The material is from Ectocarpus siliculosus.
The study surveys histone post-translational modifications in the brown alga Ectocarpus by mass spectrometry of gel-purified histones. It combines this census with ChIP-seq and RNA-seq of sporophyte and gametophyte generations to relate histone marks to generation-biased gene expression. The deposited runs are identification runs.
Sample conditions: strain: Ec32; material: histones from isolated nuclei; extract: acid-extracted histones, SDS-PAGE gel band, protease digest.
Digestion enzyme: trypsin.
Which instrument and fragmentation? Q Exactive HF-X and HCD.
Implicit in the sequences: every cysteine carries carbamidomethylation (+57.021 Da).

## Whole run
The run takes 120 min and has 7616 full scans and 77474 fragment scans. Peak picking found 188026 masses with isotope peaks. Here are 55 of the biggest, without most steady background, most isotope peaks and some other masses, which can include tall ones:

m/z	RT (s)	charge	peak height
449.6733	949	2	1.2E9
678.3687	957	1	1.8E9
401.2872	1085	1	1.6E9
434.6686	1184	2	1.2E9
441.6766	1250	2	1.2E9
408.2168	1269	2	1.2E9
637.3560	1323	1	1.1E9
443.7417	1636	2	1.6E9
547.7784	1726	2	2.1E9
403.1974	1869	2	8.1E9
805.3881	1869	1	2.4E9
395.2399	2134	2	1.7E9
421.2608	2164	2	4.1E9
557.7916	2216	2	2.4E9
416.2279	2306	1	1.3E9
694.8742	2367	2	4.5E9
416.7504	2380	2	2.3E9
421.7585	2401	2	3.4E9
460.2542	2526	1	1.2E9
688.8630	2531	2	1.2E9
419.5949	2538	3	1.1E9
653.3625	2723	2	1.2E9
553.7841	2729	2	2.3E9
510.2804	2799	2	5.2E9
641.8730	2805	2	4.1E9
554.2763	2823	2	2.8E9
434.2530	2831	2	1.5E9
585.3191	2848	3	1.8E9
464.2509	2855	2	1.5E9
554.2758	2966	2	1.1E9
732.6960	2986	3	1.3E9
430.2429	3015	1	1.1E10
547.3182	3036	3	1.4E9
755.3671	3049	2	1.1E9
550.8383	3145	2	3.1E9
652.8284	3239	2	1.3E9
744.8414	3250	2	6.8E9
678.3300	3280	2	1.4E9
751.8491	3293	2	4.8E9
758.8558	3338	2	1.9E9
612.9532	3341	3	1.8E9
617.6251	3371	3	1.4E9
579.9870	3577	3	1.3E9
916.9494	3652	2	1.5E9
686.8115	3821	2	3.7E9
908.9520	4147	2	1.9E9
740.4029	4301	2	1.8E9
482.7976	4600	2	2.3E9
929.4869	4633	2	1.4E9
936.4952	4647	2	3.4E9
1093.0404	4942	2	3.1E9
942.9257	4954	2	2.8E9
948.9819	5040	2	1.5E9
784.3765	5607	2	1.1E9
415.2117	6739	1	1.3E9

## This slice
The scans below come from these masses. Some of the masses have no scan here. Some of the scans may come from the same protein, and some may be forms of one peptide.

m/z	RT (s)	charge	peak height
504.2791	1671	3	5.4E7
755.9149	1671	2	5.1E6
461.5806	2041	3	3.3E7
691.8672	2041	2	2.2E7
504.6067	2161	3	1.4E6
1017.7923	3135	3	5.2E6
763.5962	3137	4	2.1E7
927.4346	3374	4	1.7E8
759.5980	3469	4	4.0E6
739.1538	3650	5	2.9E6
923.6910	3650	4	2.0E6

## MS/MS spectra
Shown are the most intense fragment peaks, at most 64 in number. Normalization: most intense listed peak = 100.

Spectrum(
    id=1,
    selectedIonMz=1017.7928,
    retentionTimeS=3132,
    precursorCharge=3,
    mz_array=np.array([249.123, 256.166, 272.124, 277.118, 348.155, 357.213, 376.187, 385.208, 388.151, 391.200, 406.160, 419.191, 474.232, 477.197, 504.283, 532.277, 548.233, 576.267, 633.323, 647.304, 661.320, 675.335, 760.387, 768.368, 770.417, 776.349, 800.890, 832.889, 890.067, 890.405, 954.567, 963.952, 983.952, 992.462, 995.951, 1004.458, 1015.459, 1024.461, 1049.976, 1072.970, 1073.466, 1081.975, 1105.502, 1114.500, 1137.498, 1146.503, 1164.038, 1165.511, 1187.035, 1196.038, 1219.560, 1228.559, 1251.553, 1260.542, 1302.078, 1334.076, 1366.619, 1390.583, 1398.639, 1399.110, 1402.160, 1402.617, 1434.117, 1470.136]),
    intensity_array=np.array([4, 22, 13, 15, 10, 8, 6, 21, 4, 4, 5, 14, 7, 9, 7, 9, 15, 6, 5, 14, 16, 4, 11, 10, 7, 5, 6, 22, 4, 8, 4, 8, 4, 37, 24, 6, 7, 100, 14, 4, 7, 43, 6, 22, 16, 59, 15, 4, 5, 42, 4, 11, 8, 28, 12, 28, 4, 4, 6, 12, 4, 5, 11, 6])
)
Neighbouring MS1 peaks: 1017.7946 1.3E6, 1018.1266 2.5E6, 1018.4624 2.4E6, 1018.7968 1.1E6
What it could be:
1. IAAEFEVEDGPNDEGEM[Oxidation]FERPAKPSDR (0.99)
Protein: Ubiquinol cytochrome c reductase cytochrome c1 prec (ISS) (QCR, D7FVX8)
Fragment assignments:
mz,ion
1024.46,y18^2
1146.50,y20^2
1081.98,y19^2
1196.04,y21^2
992.46,y18-CH4SO^2
1334.08,y23^2
1260.54,y22^2
995.95,y17^2
1114.50,y20-CH4SO^2
256.17,b3
832.89,y14^2
385.21,b4
661.32,b6
1137.50,y20-H2O^2
1164.04,y21-CH4SO^2
277.12,EF internal
1049.98,y19-CH4SO^2
419.19,AAEF internal
272.12,AAE internal
1228.56,y22-CH4SO^2
760.39,b7
1434.12,y25^2
768.37,y13^2
348.16,AEF internal
477.20,AEFE internal
532.28,b5
1251.55,y22-H2O^2
963.95,y17-CH4SO^2
357.21,a4
890.41,y15^2
474.23,y4
504.28,a5
770.42,y7
1073.47,y19-NH3^2
1015.46,y18-H2O^2
800.89,y14-CH4SO^2
1004.46,b9
376.19,FEV internal
406.16,EFE internal
1187.04,y21-H2O^2
633.32,a6
249.12,EF-CO internal
388.15,EFE-H2O internal
675.34,y11^2
1072.97,y19-H2O^2

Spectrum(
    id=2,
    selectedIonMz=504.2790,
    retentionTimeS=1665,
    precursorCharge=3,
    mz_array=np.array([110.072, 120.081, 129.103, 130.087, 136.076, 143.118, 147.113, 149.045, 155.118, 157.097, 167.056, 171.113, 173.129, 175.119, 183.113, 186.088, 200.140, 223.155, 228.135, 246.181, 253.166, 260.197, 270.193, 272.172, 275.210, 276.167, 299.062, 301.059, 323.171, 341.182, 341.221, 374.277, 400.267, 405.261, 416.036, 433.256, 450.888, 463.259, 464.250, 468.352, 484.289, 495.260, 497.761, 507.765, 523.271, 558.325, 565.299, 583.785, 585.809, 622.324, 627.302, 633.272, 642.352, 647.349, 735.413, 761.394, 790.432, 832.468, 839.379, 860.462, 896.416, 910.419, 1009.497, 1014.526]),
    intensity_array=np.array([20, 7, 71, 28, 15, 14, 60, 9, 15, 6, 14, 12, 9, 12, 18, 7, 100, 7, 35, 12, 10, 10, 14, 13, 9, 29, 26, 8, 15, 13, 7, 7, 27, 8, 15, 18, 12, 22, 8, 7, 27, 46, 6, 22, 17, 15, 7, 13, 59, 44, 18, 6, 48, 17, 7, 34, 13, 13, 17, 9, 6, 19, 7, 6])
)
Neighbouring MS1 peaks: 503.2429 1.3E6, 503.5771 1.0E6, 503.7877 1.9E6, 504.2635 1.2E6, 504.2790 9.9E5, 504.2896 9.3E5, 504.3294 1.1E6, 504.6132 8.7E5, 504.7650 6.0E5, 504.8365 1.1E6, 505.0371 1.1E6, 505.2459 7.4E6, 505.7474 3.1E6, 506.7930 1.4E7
What it could be:
1. NLIGVSHSEAEVKK (0.99)
Protein: Ubiquinol cytochrome c reductase cytochrome c1 prec (ISS) (QCR, D7FVX8)
Fragment assignments:
mz,ion
200.14,a2
129.10,y1-H2O
147.11,y1
585.81,y11^2
642.35,y12^2
228.14,b2
130.09,y1-NH3
507.77,y9^2
110.07,immonium H
790.43,y7
275.21,y2
464.25,y8^2
341.22,b3
374.28,y3
1014.53,y9

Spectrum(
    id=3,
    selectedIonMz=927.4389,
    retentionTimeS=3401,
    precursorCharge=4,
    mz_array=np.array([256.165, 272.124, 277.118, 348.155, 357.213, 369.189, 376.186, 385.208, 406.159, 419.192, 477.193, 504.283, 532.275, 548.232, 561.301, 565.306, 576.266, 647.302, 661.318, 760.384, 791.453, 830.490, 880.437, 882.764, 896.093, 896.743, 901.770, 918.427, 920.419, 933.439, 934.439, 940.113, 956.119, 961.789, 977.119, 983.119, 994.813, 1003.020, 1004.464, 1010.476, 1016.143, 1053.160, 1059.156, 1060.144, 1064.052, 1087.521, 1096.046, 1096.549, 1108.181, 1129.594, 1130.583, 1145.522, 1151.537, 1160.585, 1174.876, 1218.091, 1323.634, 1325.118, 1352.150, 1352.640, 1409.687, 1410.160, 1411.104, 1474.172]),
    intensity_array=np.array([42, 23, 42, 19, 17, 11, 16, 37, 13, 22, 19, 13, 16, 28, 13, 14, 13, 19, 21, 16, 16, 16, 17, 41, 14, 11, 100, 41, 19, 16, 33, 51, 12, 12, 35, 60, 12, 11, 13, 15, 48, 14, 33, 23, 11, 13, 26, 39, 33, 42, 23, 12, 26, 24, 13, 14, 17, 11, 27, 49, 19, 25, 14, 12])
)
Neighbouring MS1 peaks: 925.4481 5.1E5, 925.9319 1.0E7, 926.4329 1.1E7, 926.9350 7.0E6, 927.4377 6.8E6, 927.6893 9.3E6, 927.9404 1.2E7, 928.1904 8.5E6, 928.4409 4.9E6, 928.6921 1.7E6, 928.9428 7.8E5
Relative to scan 1, the neutral mass is about 655.37 Da heavier. The peaks in common include scan 1's b3, b4, b5, b6, b7 and b9. Moved by the same mass, divided by the ion's charge: that scan's y4 to 1129.59 (y10 here), y11^2 to 1003.02 (y17^2 here), y13^2 to 1096.05 (y19^2 here), y14^2 to 1160.59 (y20^2 here), y15^2 to 1218.09 (y21^2 here).
What it could be:
1. IAAEFEVEDGPNDEGEM[Oxidation]FERPAKPSDRIPGPYK (0.99)
Protein: Ubiquinol cytochrome c reductase cytochrome c1 prec (ISS) (QCR, D7FVX8)
Fragment assignments:
mz,ion
901.77,y24^3
983.12,y26^3
940.11,y25^3
1352.64,y24^2 isotope
1016.14,y27^3
277.12,EF internal
256.17,b3
1129.59,y10
882.76,y23^3
1096.55,y19^2 isotope
385.21,b4
1108.18,y29^3
1059.16,y28^3
1352.15,y24^2
1096.05,y19^2
1160.59,y20^2
272.12,AAE internal
419.19,AAEF internal
661.32,b6
348.16,AEF internal
1323.63,y23^2
357.21,a4
532.28,b5
760.38,b7
830.49,y7
376.19,FEV internal
791.45,y14^2
565.31,y10^2
1218.09,y21^2
406.16,EFE internal
1087.52,y19-NH3^2
1004.46,b9
1174.88,y31^3
504.28,a5
561.30,y5
1474.17,y26^2
1064.05,y19-CH4SO^2
1003.02,y17^2

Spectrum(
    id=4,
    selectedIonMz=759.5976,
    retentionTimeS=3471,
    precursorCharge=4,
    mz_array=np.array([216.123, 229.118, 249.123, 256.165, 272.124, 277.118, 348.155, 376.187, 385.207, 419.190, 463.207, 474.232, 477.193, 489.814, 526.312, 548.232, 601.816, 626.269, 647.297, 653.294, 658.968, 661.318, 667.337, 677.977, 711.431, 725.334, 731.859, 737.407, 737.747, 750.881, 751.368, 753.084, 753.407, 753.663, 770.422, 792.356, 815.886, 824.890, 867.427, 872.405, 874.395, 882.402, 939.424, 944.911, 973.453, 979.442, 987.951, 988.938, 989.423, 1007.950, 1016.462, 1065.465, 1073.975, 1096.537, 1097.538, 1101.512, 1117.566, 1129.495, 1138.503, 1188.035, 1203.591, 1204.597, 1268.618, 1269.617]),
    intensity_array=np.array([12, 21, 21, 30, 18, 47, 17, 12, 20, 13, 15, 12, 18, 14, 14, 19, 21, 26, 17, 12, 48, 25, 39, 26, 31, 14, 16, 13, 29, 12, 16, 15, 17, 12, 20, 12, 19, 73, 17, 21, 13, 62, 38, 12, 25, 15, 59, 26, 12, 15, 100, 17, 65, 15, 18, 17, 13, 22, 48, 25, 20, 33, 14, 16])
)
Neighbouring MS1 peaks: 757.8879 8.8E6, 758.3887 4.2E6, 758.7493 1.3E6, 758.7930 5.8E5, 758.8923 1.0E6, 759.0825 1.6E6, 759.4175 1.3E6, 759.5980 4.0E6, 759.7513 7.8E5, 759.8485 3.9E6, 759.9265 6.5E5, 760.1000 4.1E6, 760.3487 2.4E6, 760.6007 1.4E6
Compared with scan 1, this peptide measures about 16.00 Da lighter. Shared peaks include scan 1's b3, b4, b6, y4 and y7. Shifted by that mass, divided by the ion's charge: scan 1's y11^2 to 667.34, y14^2 to 824.89, y15^2 to 882.40, y17^2 to 987.95, y18^2 to 1016.46.
What it could be:
1. IAAEFEVEDGPNDEGEMFERPAKPSDR (0.99)
Protein: Ubiquinol cytochrome c reductase cytochrome c1 prec (ISS) (QCR, D7FVX8)
Fragment assignments:
mz,ion
1016.46,y18^2
824.89,y14^2
1073.98,y19^2
882.40,y15^2
987.95,y17^2
1138.50,y20^2
658.97,y17^3
277.12,EF internal
667.34,y11^2
939.42,y16^2
256.17,b3
677.98,y18^3
1188.04,y21^2
661.32,b6
1129.50,y20-H2O^2
249.12,EF-CO internal
229.12,EV internal
601.82,y10^2
770.42,y7
385.21,b4
815.89,y14-H2O^2
272.12,AAE internal
1065.47,y19-NH3^2
348.16,AEF internal
751.37,y13-H2O^2
731.86,y12^2
1007.95,y18-NH3^2
979.44,y17-NH3^2
419.19,AAEF internal
376.19,FEV internal
792.36,y21^3
474.23,y4
Further peaks fit a co-eluting peptide: RANIAGKPVVTATQMLESM[Oxidation]IK/3 at m/z 758.75, with b5 526.31, y7 867.43, y9 1096.54, y11 1268.62

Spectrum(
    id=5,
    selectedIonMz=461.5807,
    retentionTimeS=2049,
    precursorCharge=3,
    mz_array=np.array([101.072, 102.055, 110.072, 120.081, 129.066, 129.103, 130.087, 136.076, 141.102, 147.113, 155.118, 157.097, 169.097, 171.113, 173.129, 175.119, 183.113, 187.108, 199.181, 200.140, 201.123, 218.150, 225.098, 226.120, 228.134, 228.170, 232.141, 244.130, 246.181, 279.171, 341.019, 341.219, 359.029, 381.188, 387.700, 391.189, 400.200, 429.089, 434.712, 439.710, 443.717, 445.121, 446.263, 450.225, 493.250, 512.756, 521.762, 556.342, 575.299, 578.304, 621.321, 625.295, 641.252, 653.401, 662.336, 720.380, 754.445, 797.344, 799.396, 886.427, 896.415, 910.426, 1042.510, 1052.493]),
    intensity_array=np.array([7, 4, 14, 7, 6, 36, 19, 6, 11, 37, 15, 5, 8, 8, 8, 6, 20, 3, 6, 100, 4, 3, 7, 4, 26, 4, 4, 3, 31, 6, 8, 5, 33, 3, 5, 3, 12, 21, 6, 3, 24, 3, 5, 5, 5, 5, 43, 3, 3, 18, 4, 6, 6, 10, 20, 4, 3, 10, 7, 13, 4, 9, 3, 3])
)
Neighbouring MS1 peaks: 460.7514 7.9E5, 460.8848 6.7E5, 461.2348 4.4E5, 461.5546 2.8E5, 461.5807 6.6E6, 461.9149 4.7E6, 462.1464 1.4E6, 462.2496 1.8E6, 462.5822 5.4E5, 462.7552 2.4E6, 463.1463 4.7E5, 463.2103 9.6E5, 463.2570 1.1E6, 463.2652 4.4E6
Compared with scan 2, this peptide measures about 128.09 Da lighter. Recurring here: that scan's b2, b3 and y1. Shifted by that mass, divided by the ion's charge: that scan's y3 to 246.18 (y2 here), y7 to 662.34 (y6 here), y8^2 to 400.20 (y7^2 here), y9 to 886.43 (y8 here), y9^2 to 443.72 (y8^2 here).
What it could be:
1. NLIGVSHSEAEVK (0.99)
Protein: Ubiquinol cytochrome c reductase cytochrome c1 prec (ISS) (QCR, D7FVX8)
Fragment assignments:
mz,ion
200.14,a2
521.76,y10^2
147.11,y1
129.10,y1-H2O
246.18,y2
228.13,b2
443.72,y8^2
662.34,y6
130.09,y1-NH3
578.30,y11^2
110.07,immonium H
886.43,y8
400.20,y7^2
171.11,IG internal
169.10,VS-H2O internal
799.40,y7
225.10,SH internal
434.71,y8-H2O^2
341.22,b3
512.76,y10-H2O^2
157.10,GV internal
446.26,y4
493.25,y9^2
102.06,immonium E
228.17,y2-H2O
226.12,GVS-H2O internal
575.30,y5
187.11,VS internal
381.19,GVSH internal
244.13,GVS internal
1042.51,y10

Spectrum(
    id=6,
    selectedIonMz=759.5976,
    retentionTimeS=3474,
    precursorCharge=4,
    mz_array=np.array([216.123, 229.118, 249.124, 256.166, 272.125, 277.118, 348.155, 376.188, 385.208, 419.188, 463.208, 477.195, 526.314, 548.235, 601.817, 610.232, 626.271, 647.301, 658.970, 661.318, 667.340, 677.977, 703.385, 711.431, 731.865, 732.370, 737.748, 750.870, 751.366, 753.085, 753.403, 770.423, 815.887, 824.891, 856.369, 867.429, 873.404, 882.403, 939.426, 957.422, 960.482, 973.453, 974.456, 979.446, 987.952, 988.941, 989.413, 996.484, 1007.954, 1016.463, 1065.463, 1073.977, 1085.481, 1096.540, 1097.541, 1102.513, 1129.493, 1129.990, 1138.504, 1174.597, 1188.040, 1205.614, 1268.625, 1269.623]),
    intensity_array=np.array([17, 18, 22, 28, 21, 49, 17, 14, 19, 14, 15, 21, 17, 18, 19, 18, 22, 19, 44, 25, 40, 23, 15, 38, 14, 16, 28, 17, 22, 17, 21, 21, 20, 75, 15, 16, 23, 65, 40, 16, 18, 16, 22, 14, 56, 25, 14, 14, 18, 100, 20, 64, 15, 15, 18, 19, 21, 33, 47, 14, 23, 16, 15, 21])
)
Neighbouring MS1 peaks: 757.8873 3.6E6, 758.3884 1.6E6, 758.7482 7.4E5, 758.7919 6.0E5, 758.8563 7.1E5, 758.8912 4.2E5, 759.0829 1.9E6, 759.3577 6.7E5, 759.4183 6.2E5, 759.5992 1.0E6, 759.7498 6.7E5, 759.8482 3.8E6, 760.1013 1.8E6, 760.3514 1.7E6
Same precursor as scan 4 and at about the same time. The peaks in common include scan 4's y16^2, y17^2, y17^3, y18^2, y18^3, y19^2, y20^2 and y21^2.
What it could be:
1. IAAEFEVEDGPNDEGEMFERPAKPSDR (0.99)
Protein: Ubiquinol cytochrome c reductase cytochrome c1 prec (ISS) (QCR, D7FVX8)
Fragment assignments:
mz,ion
1016.46,y18^2
824.89,y14^2
882.40,y15^2
1073.98,y19^2
987.95,y17^2
277.12,EF internal
1138.50,y20^2
658.97,y17^3
667.34,y11^2
939.43,y16^2
1129.99,y20-NH3^2
256.17,b3
661.32,b6
677.98,y18^3
873.40,y15-H2O^2
1188.04,y21^2
249.12,EF-CO internal
751.37,y13-H2O^2
1129.49,y20-H2O^2
477.20,AEFE internal
770.42,y7
272.13,AAE internal
815.89,y14-H2O^2
1065.46,y19-NH3^2
601.82,y10^2
385.21,b4
229.12,EV internal
1007.95,y18-NH3^2
348.16,AEF internal
732.37,y12^2 isotope
979.45,y17-NH3^2
376.19,FEV internal
731.87,y12^2
Further peaks fit a co-eluting peptide: RANIAGKPVVTATQMLESM[Oxidation]IK/3 at m/z 758.75, with b5 526.31, b7 711.43, y7 867.43, y9 1096.54, y11 1268.63

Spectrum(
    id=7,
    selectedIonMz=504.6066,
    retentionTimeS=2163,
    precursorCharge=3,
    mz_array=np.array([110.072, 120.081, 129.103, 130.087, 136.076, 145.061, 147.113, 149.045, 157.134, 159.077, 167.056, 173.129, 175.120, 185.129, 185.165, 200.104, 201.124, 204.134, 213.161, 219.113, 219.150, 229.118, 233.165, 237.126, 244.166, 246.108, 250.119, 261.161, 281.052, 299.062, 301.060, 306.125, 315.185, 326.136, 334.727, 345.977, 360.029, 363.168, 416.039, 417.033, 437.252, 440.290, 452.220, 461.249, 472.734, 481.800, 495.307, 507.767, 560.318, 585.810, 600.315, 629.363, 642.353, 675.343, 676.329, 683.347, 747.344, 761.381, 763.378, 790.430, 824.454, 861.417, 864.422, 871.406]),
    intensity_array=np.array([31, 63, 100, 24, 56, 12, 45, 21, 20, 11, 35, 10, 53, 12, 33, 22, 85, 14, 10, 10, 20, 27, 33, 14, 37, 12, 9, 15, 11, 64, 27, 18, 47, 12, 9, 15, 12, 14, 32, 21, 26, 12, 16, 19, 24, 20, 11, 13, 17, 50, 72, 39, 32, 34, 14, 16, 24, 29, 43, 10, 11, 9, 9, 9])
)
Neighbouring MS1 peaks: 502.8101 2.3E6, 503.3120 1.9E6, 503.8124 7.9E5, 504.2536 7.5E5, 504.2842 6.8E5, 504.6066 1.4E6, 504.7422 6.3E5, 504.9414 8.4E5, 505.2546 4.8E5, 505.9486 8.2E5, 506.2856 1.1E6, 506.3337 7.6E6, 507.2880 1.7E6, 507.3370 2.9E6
Relative to scan 2, the neutral mass is about 0.98 Da heavier. Shared peaks include scan 2's y1, y7, y9^2, y11^2 and y12^2. Shifted by that mass: that scan's b2 to 229.12.
What it could be:
1. N[Deamidated]LIGVSHSEAEVKK (0.65)
Protein: Ubiquinol cytochrome c reductase cytochrome c1 prec (ISS) (QCR, D7FVX8), if the peptide is right
Fragment assignments:
mz,ion
129.10,y1-H2O
201.12,a2
585.81,y11^2
147.11,y1
642.35,y12^2
110.07,immonium H
229.12,b2
130.09,y1-NH3
683.35,b13^2
507.77,y9^2
790.43,y7

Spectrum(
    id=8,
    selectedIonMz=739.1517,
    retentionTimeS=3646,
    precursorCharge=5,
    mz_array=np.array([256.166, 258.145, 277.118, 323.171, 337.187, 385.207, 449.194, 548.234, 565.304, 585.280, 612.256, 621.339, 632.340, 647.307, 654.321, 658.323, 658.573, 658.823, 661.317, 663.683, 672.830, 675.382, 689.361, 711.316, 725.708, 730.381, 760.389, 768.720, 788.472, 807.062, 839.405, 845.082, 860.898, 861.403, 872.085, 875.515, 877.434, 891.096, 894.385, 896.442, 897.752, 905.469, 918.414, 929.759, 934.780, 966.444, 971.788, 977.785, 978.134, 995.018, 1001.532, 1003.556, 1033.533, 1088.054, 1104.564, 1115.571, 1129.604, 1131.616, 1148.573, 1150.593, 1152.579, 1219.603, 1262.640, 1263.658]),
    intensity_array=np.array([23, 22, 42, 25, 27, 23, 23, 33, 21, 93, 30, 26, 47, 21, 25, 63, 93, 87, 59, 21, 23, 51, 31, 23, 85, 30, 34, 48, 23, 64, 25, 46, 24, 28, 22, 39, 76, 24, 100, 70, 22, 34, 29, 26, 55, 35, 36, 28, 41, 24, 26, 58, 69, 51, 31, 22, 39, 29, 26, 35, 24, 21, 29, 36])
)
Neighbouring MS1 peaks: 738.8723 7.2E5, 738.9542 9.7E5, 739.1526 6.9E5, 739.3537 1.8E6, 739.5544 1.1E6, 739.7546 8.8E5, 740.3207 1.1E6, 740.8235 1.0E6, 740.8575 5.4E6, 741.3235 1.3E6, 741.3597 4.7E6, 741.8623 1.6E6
Compared with scan 3, the neutral mass is about 15.00 Da lighter. Recurring here: scan 3's b3, b4, b6, b7, y10 and y10^2.
What it could be:
1. IAAEFEVEDGPN[Deamidated]DEGEMFERPAKPSDRIPGPYK (0.70)
2. IAAEFEVEDGPNDEGEMFERPAKPSDRIPGPYK with an M+1 precursor (0.20)
Protein: Ubiquinol cytochrome c reductase cytochrome c1 prec (ISS) (QCR, D7FVX8)
Fragment assignments (best match):
mz,ion
725.71,y19^3
807.06,y21^3
661.32,b6
1088.05,y19^2
768.72,y20^3
1129.60,y10
760.39,b7
995.02,y17^2
1152.58,y20^2
385.21,b4
256.17,b3
565.30,y10^2
663.68,y17^3

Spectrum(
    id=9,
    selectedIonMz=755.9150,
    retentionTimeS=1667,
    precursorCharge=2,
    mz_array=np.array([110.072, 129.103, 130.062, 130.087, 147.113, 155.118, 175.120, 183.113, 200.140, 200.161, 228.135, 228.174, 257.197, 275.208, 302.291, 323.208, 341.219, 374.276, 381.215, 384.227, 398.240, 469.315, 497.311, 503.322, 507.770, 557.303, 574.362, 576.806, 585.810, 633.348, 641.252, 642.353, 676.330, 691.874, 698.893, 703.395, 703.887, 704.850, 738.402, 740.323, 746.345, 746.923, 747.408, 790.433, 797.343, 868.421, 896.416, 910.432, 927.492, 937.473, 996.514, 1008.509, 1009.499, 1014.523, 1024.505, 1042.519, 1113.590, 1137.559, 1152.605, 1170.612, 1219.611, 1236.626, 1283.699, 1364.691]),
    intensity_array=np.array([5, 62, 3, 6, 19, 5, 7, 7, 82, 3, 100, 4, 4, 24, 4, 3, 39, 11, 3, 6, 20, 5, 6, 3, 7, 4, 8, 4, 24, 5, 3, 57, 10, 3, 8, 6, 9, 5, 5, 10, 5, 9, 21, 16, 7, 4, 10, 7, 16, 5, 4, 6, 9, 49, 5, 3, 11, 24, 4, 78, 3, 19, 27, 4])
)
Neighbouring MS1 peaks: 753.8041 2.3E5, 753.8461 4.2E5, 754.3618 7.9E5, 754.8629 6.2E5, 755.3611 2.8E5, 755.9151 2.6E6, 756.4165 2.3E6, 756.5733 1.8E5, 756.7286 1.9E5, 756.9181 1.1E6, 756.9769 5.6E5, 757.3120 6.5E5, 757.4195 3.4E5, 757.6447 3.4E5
The same neutral mass as scan 2, at another charge and at about the same time. The peaks in common include that scan's y1, y2, y3, y7, y9, y9^2, y11^2 and y12^2.
What it could be:
1. NLIGVSHSEAEVKK (0.99)
Protein: Ubiquinol cytochrome c reductase cytochrome c1 prec (ISS) (QCR, D7FVX8)
Fragment assignments:
mz,ion
228.14,b2
200.14,a2
1170.61,y11
129.10,y1-H2O
642.35,y12^2
1014.52,y9
341.22,b3
1283.70,y12
275.21,y2
585.81,y11^2
1137.56,b11
747.41,precursor-NH3^2
398.24,b4
1236.63,b12
147.11,y1
927.49,y8
790.43,y7
374.28,y3
1113.59,y10
698.89,y13^2
574.36,y5
507.77,y9^2
497.31,b5
703.40,y6
130.09,y1-NH3
1008.51,b10
110.07,immonium H
937.47,b9
469.32,a5
633.35,y12-H2O^2
1152.61,y11-H2O
557.30,y10^2
996.51,y9-H2O
576.81,y11-H2O^2
257.20,y2-H2O
503.32,y4
323.21,b3-H2O
381.22,b4-NH3
1219.61,b12-NH3

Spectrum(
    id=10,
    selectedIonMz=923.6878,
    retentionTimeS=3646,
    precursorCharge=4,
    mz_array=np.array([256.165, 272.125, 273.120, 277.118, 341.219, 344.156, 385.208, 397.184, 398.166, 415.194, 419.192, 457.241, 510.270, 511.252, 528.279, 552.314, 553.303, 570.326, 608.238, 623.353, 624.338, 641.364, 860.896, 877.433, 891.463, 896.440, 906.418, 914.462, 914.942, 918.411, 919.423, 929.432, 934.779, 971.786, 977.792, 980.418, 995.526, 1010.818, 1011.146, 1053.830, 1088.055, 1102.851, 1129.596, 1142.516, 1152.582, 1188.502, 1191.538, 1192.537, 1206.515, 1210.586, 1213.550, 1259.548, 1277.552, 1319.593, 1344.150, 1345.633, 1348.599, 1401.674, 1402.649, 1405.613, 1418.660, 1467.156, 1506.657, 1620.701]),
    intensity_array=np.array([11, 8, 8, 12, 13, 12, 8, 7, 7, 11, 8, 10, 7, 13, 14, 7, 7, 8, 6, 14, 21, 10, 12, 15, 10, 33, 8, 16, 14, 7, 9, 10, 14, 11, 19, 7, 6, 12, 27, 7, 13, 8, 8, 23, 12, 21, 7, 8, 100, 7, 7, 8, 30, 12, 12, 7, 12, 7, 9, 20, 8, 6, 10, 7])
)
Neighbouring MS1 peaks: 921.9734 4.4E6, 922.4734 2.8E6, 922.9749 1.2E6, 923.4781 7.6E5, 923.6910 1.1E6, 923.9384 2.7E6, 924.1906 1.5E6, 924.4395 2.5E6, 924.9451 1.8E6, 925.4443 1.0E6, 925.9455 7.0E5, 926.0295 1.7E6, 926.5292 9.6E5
What it could be:
1. IAAEFEVEDGPNDEGEMFERPAKPSDRIPGPYK with an M+1 precursor (0.75)
2. IAAEFEVEDGPN[Deamidated]DEGEMFERPAKPSDRIPGPYK (0.10)
Protein: Ubiquinol cytochrome c reductase cytochrome c1 prec (ISS) (QCR, D7FVX8)
Fragment assignments (best match):
mz,ion
896.44,y24^3
1011.15,y27^3 isotope
977.79,y26^3
877.43,y23^3
934.78,y25^3
1088.06,y19^2
1010.82,y27^3
1152.58,y20^2
1344.15,y24^2
256.17,b3
419.19,AAEF internal
1129.60,y10
1102.85,y29^3
272.13,AAE internal
385.21,b4
1401.67,y25^2
1053.83,y28^3

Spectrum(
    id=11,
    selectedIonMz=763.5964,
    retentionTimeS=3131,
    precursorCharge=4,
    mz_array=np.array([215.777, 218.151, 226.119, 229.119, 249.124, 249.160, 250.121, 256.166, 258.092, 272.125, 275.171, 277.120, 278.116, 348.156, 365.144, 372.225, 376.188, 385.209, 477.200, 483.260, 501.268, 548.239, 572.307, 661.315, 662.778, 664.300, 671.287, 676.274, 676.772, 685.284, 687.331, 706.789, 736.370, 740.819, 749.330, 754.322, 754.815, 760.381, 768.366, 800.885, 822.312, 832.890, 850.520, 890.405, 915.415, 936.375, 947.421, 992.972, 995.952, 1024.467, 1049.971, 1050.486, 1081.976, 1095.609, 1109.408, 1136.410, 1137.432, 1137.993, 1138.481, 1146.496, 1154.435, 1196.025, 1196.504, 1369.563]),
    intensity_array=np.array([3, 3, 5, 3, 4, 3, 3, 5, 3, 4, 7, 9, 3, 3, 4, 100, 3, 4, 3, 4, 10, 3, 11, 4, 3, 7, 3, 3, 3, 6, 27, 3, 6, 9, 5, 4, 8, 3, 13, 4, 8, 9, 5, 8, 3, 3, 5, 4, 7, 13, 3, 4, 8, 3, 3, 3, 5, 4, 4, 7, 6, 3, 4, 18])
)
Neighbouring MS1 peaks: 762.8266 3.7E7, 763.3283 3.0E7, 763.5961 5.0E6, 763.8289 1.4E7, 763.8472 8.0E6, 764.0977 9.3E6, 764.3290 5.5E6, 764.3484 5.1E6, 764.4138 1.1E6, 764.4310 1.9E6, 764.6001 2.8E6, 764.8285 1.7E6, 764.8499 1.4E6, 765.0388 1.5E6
The same neutral mass as scan 1, in a different charge state and at about the same time. The peaks in common include that scan's y13^2, y14^2, y15^2, y17^2, y18^2, y19^2, y20^2 and y21^2.
What it could be:
1. IAAEFEVEDGPNDEGEM[Oxidation]FERPAKPSDR (0.90)
Protein: Ubiquinol cytochrome c reductase cytochrome c1 prec (ISS) (QCR, D7FVX8)
Fragment assignments:
mz,ion
1024.47,y18^2
768.37,y13^2
832.89,y14^2
890.41,y15^2
1081.98,y19^2
995.95,y17^2
1146.50,y20^2
664.30,y17^3
736.37,y13-CH4SO^2
947.42,y16^2
256.17,b3
1137.99,y20-NH3^2
661.32,b6
800.89,y14-CH4SO^2
385.21,b4
272.13,AAE internal
760.38,b7
348.16,AEF internal
1049.97,y19-CH4SO^2
477.20,AEFE internal
1196.03,y21^2
376.19,FEV internal

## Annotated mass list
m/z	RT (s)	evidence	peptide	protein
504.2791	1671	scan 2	NLIGVSHSEAEVKK	QCR
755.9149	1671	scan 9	NLIGVSHSEAEVKK	QCR
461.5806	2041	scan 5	NLIGVSHSEAEVK	QCR
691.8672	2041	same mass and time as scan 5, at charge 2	NLIGVSHSEAEVK	QCR
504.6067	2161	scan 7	N[Deamidated]LIGVSHSEAEVKK (uncertain)	QCR, if the peptide is right
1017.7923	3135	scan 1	IAAEFEVEDGPNDEGEM[Oxidation]FERPAKPSDR	QCR
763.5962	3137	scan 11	IAAEFEVEDGPNDEGEM[Oxidation]FERPAKPSDR	QCR
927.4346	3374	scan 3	IAAEFEVEDGPNDEGEM[Oxidation]FERPAKPSDRIPGPYK	QCR
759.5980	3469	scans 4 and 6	IAAEFEVEDGPNDEGEMFERPAKPSDR	QCR
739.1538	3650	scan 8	IAAEFEVEDGPN[Deamidated]DEGEMFERPAKPSDRIPGPYK (uncertain)	QCR
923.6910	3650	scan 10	IAAEFEVEDGPNDEGEMFERPAKPSDRIPGPYK with an M+1 precursor (uncertain)	QCR

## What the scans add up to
- Scans 1, 2, 3, 4, 5, 6, 8, 9, 10 and 11: 4 peptides of Ubiquinol cytochrome c reductase cytochrome c1 prec (ISS) (QCR, D7FVX8). These scans cover residues 91-137 of its 283 residues. Scan 7 may belong here too.